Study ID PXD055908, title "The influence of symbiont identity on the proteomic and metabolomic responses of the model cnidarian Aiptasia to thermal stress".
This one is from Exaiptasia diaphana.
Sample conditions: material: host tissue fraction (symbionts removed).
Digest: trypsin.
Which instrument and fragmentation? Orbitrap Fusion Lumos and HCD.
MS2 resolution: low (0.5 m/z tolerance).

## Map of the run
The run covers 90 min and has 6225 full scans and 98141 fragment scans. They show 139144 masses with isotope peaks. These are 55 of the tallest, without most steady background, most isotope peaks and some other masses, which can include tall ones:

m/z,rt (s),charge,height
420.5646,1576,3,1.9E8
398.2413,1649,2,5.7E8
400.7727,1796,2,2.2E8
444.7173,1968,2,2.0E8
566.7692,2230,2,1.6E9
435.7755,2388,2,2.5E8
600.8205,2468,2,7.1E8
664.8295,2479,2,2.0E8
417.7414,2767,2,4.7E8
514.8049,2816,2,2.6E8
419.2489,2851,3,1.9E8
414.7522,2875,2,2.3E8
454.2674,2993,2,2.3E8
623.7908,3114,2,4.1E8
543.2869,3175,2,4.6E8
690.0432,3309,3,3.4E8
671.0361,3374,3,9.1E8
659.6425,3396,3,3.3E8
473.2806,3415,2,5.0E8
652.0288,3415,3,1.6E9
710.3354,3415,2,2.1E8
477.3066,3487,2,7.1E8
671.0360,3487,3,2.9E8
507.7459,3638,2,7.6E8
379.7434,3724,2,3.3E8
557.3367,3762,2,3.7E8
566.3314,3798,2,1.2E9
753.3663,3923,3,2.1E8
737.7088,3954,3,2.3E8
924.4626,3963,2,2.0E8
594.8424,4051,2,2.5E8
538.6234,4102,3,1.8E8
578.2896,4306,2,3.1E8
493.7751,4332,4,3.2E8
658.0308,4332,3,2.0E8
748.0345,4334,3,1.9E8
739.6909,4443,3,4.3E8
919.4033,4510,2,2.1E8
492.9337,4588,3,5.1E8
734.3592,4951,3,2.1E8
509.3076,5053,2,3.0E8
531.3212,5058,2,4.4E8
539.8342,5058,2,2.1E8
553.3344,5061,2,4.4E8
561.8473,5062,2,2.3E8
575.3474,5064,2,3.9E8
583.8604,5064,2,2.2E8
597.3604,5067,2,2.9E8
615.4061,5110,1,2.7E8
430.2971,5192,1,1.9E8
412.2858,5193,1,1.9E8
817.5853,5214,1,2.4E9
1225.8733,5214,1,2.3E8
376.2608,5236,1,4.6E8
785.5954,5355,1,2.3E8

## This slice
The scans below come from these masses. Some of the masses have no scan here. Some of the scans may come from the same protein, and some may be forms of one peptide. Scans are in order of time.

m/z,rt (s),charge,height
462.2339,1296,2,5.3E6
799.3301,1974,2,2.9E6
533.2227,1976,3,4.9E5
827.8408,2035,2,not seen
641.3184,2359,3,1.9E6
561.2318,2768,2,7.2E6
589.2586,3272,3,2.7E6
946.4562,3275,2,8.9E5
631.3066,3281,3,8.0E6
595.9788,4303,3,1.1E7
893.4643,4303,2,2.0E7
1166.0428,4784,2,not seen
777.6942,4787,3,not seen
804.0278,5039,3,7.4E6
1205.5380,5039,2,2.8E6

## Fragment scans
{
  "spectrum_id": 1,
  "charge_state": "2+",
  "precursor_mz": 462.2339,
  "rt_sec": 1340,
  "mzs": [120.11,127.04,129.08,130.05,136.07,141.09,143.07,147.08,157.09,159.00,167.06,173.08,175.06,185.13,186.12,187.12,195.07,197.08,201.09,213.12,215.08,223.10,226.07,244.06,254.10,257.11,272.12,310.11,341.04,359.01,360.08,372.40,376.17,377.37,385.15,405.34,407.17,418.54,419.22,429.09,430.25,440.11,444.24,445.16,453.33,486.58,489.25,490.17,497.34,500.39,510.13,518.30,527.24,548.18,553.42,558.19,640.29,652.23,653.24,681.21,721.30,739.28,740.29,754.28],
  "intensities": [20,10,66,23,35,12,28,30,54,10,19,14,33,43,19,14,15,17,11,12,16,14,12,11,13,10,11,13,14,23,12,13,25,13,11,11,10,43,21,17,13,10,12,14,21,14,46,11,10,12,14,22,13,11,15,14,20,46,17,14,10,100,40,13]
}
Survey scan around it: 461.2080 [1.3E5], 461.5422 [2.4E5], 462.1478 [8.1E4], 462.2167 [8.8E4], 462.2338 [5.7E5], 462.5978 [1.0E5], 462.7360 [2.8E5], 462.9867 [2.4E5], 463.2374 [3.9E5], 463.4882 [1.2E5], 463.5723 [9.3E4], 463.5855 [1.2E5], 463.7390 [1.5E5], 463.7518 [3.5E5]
First choice: SPSYINSR 0.99
Ions assigned:
m/z 739.28: y6
m/z 157.09: a2
m/z 489.25: y4
m/z 652.23: y5
m/z 418.54: y7^2
m/z 185.13: b2
m/z 740.29: y6 isotope
m/z 136.07: Y immonium
m/z 175.06: y1
m/z 376.17: y3
m/z 453.33: prec-H2O^2
m/z 167.06: b2-H2O
m/z 653.24: y5 isotope
m/z 254.10: b3-H2O
m/z 272.12: b3
m/z 244.06: a3 or y2-H2O
m/z 548.18: b5
m/z 490.17: y4 isotope
m/z 721.30: y6-H2O or a7

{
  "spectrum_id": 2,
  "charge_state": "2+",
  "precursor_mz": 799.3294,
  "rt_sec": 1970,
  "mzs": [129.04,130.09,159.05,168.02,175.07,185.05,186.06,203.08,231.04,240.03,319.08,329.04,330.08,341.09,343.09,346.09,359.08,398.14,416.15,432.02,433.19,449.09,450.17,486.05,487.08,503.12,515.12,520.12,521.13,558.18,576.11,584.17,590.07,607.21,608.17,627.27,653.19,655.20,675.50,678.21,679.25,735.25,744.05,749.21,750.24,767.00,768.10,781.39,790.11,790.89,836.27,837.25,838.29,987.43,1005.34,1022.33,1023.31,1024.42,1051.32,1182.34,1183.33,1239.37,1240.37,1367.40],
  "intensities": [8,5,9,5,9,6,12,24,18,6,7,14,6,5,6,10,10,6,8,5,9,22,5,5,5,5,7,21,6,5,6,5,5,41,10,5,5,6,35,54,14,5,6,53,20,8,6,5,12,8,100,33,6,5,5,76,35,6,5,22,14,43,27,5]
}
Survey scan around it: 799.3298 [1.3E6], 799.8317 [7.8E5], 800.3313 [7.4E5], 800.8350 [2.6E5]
First choice: TEQGC[Carbamidomethyl]WSAASAGGC[Carbamidomethyl]R 0.99
Ions assigned:
m/z 836.27: y9
m/z 1022.33: y10
m/z 678.21: y7
m/z 749.21: y8
m/z 1239.37: y12
m/z 607.21: y6
m/z 1023.31: y10 isotope
m/z 837.25: y9 isotope
m/z 1240.37: y12 isotope
m/z 203.08: a2
m/z 449.09: y4
m/z 1182.34: y11
m/z 520.12: y5
m/z 750.24: y8 isotope
m/z 231.04: b2
m/z 679.25: y7 isotope
m/z 1183.33: y11 isotope
m/z 790.11: prec-H2O^2
m/z 608.17: y6 isotope
m/z 359.08: b3
m/z 159.05: W immonium
m/z 175.07: y1
m/z 416.15: b4
m/z 521.13: y5 isotope
m/z 576.11: b5
m/z 398.14: b4-H2O
m/z 744.05: b6-H2O
m/z 590.07: y6-NH3
m/z 558.18: b5-H2O
m/z 341.09: b3-H2O
m/z 1005.34: y10-NH3
m/z 1367.40: y13
m/z 450.17: y4 isotope
m/z 432.02: y4-NH3
m/z 503.12: y5-NH3

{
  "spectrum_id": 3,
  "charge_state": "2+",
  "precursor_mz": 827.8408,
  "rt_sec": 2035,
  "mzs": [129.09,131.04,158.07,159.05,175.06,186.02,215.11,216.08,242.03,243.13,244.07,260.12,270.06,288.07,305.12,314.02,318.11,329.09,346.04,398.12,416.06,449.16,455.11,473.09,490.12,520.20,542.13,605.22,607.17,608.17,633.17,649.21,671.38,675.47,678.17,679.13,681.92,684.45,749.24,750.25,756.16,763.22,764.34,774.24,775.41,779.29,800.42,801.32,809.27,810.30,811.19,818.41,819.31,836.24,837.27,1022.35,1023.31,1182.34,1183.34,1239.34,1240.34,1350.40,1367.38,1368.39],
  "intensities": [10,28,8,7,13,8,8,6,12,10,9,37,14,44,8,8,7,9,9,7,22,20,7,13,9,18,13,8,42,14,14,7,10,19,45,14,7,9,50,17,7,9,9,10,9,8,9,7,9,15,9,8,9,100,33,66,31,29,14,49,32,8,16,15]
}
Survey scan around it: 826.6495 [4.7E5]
Against scan 2, this peptide measures about 57.02 Da heavier. Recurring here: that scan's y6, y7, y8, y9, y10, y11, y12 and y13. Moved by the same mass: scan 2's b2 to 288.07, b3 to 416.06, b4 to 473.09, b5 to 633.17.
First choice: [Carbamidomethyl]-TEQGC[Carbamidomethyl]WSAASAGGC[Carbamidomethyl]R 0.55; alternatively TE[Carbamidomethyl]QGC[Carbamidomethyl]WSAASAGGC[Carbamidomethyl]R 0.15
These differ only in where the modification sits.
Ions assigned (best match):
m/z 836.24: y9
m/z 1022.35: y10
m/z 749.24: y8
m/z 1239.34: y12
m/z 678.17: y7
m/z 288.07: b2
m/z 607.17: y6
m/z 260.12: a2
m/z 837.27: y9 isotope
m/z 1240.34: y12 isotope
m/z 1023.31: y10 isotope
m/z 1182.34: y11
m/z 131.04: a1
m/z 416.06: b3
m/z 449.16: y4
m/z 520.20: y5
m/z 750.25: y8 isotope
m/z 1367.38: y13
m/z 1368.39: y13 isotope
m/z 679.13: y7 isotope
m/z 1183.34: y11 isotope
m/z 633.17: b5
m/z 270.06: b2-H2O
m/z 608.17: y6 isotope
m/z 473.09: b4
m/z 175.06: y1
m/z 684.45: y13^2
m/z 605.22: a5
m/z 1350.40: y13-NH3
m/z 158.07: y1-NH3
m/z 818.41: y9-H2O
m/z 398.12: b3-H2O
m/z 318.11: y2-NH3
m/z 455.11: b4-H2O

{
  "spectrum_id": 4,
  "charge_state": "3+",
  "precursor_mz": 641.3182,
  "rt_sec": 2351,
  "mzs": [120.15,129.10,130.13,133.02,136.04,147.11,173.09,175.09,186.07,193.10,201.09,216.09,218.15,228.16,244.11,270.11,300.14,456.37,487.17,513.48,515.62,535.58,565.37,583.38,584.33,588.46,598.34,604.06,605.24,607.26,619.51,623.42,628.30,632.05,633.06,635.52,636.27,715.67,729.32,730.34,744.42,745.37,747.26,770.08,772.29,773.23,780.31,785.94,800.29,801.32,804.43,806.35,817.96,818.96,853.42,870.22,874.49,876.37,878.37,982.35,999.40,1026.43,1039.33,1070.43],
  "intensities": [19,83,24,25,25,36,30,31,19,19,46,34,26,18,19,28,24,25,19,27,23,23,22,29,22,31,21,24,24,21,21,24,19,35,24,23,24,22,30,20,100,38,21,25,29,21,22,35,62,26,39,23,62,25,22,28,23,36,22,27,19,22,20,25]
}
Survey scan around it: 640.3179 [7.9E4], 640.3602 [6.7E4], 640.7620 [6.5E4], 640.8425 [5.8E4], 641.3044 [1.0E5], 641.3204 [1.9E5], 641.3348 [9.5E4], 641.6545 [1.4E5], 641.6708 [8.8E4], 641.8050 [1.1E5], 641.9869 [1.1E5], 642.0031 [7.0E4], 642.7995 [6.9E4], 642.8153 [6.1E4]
First choice: SSLM[Oxidation]GC[Carbamidomethyl]SIAAKPNEIEAK 0.99
Ions assigned:
m/z 744.42: y14^2
m/z 129.10: y1-H2O
m/z 800.29: y7
m/z 817.96: y15^2
m/z 147.11: y1
m/z 175.09: b2
m/z 583.38: y11-H2O^2 or y16^3
m/z 270.11: b3-H2O
m/z 801.32: y7 isotope
m/z 218.15: y2
m/z 1070.43: y10
m/z 636.27: y12^2
m/z 874.49: y16^2
m/z 635.52: prec-H2O^3
m/z 999.40: y9

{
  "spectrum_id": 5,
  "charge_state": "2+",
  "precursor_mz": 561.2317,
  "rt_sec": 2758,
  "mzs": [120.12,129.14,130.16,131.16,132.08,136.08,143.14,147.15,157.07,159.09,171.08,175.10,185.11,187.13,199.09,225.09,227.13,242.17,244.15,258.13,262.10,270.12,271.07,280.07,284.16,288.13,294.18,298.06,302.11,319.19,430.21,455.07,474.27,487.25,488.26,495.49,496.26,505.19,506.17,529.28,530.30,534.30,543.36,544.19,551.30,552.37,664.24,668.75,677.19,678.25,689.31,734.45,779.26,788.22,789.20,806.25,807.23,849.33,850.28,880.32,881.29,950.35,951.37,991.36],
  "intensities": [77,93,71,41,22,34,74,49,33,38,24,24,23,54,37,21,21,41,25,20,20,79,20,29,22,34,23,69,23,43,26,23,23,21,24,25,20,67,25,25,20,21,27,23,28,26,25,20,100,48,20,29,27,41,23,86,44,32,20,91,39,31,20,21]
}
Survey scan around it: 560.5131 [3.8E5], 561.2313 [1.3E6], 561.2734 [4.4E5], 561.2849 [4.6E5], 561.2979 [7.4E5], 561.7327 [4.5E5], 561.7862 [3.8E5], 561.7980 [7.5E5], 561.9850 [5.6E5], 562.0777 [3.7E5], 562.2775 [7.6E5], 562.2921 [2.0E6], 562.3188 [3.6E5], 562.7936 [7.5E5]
First choice: EWEGDWGDK 0.99
Ions assigned:
m/z 677.19: y6
m/z 129.14: y1-H2O
m/z 806.25: y7
m/z 298.06: b2-H2O
m/z 505.19: y4
m/z 147.15: y1
m/z 678.25: y6 isotope
m/z 807.23: y7 isotope
m/z 319.19: y3
m/z 159.09: W immonium
m/z 288.13: a2
m/z 506.17: y4 isotope
m/z 244.15: y2-H2O or y4-H2O^2
m/z 487.25: y4-H2O
m/z 262.10: y2

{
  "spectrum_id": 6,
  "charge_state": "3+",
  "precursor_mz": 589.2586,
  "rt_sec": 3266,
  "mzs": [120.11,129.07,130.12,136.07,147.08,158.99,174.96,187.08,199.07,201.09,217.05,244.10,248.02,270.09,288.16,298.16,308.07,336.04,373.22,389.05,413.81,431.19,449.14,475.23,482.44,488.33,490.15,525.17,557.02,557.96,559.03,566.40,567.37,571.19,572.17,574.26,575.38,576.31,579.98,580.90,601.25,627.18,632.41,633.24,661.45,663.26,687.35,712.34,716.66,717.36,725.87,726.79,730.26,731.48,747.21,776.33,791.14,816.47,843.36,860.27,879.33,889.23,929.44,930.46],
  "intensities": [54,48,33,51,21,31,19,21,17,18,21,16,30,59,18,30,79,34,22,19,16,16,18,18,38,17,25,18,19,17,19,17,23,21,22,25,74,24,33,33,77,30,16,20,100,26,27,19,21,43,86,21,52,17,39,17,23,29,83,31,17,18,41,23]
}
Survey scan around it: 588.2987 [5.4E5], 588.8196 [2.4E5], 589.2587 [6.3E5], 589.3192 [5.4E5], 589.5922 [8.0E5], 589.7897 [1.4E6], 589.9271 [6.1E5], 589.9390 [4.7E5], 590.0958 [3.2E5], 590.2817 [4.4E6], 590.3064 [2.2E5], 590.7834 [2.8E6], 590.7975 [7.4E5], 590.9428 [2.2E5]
First choice: EWEGDWGDKSSQWR 0.99
Ions assigned:
m/z 661.45: y11^2
m/z 725.87: y12^2
m/z 575.38: y9^2
m/z 482.44: y8^2
m/z 860.27: b7
m/z 158.99: W immonium
m/z 298.16: b2-H2O
m/z 663.26: y5
m/z 633.24: y10^2
m/z 174.96: y1
m/z 288.16: a2
m/z 488.33: b8^2

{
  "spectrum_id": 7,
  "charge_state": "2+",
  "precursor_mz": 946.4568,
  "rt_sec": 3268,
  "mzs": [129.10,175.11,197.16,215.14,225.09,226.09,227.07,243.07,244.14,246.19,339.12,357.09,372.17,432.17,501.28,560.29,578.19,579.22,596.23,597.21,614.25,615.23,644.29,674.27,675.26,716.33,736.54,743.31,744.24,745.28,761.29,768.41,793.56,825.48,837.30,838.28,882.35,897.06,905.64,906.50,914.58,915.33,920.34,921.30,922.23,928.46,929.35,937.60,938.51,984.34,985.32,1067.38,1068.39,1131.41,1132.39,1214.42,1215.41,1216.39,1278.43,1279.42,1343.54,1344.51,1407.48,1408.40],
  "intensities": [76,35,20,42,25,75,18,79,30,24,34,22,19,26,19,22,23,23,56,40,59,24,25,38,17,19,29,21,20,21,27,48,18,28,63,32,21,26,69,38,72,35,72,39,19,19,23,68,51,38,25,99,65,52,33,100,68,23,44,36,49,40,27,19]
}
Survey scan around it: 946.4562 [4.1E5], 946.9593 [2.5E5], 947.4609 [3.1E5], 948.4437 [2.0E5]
First choice: ELNKEFFM[Oxidation]YNQSVAR 0.99
Ions assigned:
m/z 243.07: b2
m/z 937.60: prec-H2O^2
m/z 837.30: y7
m/z 614.25: b5
m/z 596.23: b5-H2O
m/z 1131.41: y9
m/z 768.41: y12^2
m/z 1278.43: y10
m/z 215.14: a2
m/z 674.27: y6
m/z 984.34: y8
m/z 1279.42: y10 isotope
m/z 175.11: y1
m/z 339.12: b3-H2O
m/z 1132.39: y9 isotope
m/z 838.28: y7 isotope
m/z 825.48: y13^2
m/z 761.29: b6
m/z 1407.48: y11
m/z 432.17: y4
m/z 225.09: b2-H2O
m/z 985.32: y8 isotope
m/z 615.23: b5 isotope
m/z 246.19: y2
m/z 357.09: b3
m/z 560.29: y5
m/z 743.31: b6-H2O
m/z 882.35: y14^2
m/z 1408.40: y11 isotope
m/z 675.26: y6 isotope

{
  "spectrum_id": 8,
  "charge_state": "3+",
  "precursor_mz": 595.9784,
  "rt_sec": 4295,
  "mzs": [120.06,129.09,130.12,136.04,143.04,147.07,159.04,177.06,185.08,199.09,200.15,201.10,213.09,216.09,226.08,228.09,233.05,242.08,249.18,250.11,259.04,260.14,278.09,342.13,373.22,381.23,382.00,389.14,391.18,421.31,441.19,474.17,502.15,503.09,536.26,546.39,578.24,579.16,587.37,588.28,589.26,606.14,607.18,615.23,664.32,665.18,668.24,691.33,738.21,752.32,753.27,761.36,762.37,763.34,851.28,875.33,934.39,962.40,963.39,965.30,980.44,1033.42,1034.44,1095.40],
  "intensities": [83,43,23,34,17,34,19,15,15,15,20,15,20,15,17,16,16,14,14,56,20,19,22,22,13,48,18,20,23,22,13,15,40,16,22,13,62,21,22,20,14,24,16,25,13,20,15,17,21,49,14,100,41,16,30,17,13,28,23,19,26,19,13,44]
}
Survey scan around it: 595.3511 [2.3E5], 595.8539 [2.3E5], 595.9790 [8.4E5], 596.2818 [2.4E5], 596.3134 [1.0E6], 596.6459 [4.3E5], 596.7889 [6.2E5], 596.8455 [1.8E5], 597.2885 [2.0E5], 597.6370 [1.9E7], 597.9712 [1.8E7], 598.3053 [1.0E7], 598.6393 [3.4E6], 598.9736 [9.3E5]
First choice: NYINTFASNPQYLIK 0.99
Ions assigned:
m/z 761.36: y6
m/z 120.06: F immonium
m/z 578.24: a5
m/z 250.11: a2
m/z 381.23: y6^2
m/z 129.09: y1-H2O
m/z 762.37: y6 isotope
m/z 136.04: Y immonium
m/z 147.07: y1
m/z 962.40: y8
m/z 606.14: b5
m/z 391.18: b3
m/z 536.26: y4
m/z 278.09: b2
m/z 260.14: y2
m/z 1033.42: y9
m/z 875.33: y7
m/z 242.08: y2-H2O
m/z 1034.44: y9 isotope
m/z 373.22: y3
m/z 664.32: y5

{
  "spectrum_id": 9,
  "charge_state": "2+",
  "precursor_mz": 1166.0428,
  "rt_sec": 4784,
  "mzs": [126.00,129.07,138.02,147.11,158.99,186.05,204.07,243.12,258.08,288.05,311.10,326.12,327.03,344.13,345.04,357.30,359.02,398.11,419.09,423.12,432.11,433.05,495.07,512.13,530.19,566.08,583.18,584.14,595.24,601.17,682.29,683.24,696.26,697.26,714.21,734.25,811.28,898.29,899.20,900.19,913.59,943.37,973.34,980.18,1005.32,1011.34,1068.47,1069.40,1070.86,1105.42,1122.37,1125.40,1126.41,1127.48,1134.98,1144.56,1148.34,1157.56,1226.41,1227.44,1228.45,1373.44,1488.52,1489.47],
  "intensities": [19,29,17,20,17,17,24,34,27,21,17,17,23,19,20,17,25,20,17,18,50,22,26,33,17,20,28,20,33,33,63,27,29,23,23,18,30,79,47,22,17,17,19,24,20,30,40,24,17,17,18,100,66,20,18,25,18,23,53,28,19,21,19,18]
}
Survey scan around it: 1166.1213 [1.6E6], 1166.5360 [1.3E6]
First choice: GGQTGEALEDFTGGLSESYD[Carbamidomethyl]LK 0.70
Ions assigned:
m/z 1125.40: y10
m/z 898.29: y7
m/z 1126.41: y10 isotope
m/z 682.29: y5
m/z 1226.41: y11
m/z 432.11: y3
m/z 899.20: y7 isotope
m/z 1068.47: y9
m/z 243.12: b3 or y2-NH3
m/z 595.24: y4
m/z 601.17: b7
m/z 512.13: b6-H2O
m/z 811.28: y6
m/z 1011.34: y8
m/z 696.26: b8-H2O
m/z 129.07: y1-H2O
m/z 583.18: b7-H2O
m/z 1227.44: y11 isotope
m/z 683.24: y5 isotope
m/z 1069.40: y9 isotope
m/z 327.03: b4-NH3
m/z 714.21: b8
m/z 1373.44: y12
m/z 147.11: y1
m/z 1488.52: y13
m/z 344.13: b4
m/z 1489.47: y13 isotope
m/z 326.12: b4-H2O
m/z 530.19: b6
m/z 1105.42: b11

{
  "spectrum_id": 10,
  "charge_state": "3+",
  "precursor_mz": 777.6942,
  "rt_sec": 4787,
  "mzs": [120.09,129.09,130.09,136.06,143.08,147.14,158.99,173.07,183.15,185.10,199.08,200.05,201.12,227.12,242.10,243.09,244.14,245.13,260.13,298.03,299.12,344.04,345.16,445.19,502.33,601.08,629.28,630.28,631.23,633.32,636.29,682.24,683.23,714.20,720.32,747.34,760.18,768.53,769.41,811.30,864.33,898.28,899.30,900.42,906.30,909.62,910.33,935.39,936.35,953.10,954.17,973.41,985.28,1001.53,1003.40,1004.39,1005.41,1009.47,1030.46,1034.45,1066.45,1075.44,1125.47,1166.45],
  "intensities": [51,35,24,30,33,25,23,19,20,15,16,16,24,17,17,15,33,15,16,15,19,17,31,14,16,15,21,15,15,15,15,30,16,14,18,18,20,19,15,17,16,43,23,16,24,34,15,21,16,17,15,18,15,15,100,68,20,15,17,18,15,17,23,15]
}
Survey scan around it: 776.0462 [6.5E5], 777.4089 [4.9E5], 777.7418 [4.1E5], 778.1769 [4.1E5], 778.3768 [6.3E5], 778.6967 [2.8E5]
First choice: GGQTGEALEDFTGGLSESYD[Carbamidomethyl]LK 0.65; alternatively GGQTGEALEDFTGGLSE[Carbamidomethyl]SYDLK 0.05
These differ only in where the modification sits.
Ions assigned (best match):
m/z 120.09: F immonium
m/z 898.28: y7
m/z 129.09: y1-H2O
m/z 136.06: Y immonium
m/z 682.24: y5
m/z 147.14: y1
m/z 899.30: y7 isotope
m/z 1125.47: y10
m/z 344.04: b4
m/z 242.10: y2-H2O
m/z 811.30: y6
m/z 260.13: y2
m/z 683.23: y5 isotope
m/z 601.08: b7
m/z 714.20: b8

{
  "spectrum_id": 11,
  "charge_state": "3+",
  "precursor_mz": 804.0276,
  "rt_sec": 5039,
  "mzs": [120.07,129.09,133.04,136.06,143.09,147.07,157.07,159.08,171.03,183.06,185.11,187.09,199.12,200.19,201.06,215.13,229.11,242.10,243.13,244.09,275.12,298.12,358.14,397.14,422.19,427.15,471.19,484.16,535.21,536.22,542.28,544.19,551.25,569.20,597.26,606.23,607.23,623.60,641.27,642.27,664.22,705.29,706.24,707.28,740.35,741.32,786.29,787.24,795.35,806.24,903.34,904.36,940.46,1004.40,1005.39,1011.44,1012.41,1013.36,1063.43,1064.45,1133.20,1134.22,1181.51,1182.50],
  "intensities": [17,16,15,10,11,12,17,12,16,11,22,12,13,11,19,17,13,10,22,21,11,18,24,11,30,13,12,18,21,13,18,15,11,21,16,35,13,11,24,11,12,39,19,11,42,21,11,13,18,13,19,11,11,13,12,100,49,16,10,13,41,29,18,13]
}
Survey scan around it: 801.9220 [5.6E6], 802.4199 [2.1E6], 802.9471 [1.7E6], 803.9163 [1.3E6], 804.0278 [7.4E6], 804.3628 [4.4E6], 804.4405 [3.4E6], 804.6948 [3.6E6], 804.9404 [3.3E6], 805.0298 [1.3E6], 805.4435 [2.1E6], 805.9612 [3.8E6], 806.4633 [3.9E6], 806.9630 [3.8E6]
First choice: LEDADDDEDDLC[Carbamidomethyl]TVVVALM[Oxidation]QK 0.99
Ions assigned:
m/z 1133.20: b10
m/z 705.29: y6
m/z 606.23: y5
m/z 422.19: y3
m/z 1134.22: b10 isotope
m/z 358.14: b3
m/z 243.13: b2
m/z 535.21: y4
m/z 706.24: y6 isotope
m/z 903.34: b8 or y8
m/z 215.13: a2 or b4^2
m/z 544.19: b5
m/z 1004.40: y9
m/z 607.23: y5 isotope
m/z 147.07: y1
m/z 786.29: y7-H2O
m/z 623.60: b11^2
m/z 275.12: y2

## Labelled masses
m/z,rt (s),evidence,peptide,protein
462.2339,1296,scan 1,SPSYINSR,Uncharacterized protein (A0A913X0D8)
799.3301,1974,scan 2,TEQGC[Carbamidomethyl]WSAASAGGC[Carbamidomethyl]R,Uncharacterized protein (A0A913X0D8)
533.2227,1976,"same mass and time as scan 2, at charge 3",TEQGC[Carbamidomethyl]WSAASAGGC[Carbamidomethyl]R,Uncharacterized protein (A0A913X0D8)
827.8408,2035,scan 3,[Carbamidomethyl]-TEQGC[Carbamidomethyl]WSAASAGGC[Carbamidomethyl]R (uncertain),"Uncharacterized protein (A0A913X0D8), if the peptide is right"
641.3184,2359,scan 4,SSLM[Oxidation]GC[Carbamidomethyl]SIAAKPNEIEAK,Uncharacterized protein (A0A913X0D8)
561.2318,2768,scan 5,EWEGDWGDK,Uncharacterized protein (A0A913X0D8)
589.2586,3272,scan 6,EWEGDWGDKSSQWR,Uncharacterized protein (A0A913X0D8)
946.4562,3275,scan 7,ELNKEFFM[Oxidation]YNQSVAR,Uncharacterized protein (A0A913X0D8)
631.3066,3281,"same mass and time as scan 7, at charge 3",ELNKEFFM[Oxidation]YNQSVAR,Uncharacterized protein (A0A913X0D8)
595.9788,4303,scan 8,NYINTFASNPQYLIK,Uncharacterized protein (A0A913X0D8)
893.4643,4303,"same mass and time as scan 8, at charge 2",NYINTFASNPQYLIK,Uncharacterized protein (A0A913X0D8)
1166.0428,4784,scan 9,GGQTGEALEDFTGGLSESYD[Carbamidomethyl]LK (uncertain),"Uncharacterized protein (A0A913X0D8), if the peptide is right"
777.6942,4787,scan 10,GGQTGEALEDFTGGLSESYD[Carbamidomethyl]LK (uncertain),"Uncharacterized protein (A0A913X0D8), if the peptide is right"
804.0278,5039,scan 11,LEDADDDEDDLC[Carbamidomethyl]TVVVALM[Oxidation]QK,Uncharacterized protein (A0A913X0D8)
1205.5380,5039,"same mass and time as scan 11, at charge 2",LEDADDDEDDLC[Carbamidomethyl]TVVVALM[Oxidation]QK,Uncharacterized protein (A0A913X0D8)

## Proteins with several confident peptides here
- Scans 1, 2, 4, 5, 6, 7, 8 and 11: 8 peptides of Uncharacterized protein (A0A913X0D8). These scans cover residues 203-220, 260-273, 329-379 and 409-431 of its 665 residues. Scans 3, 9 and 10 may belong here too.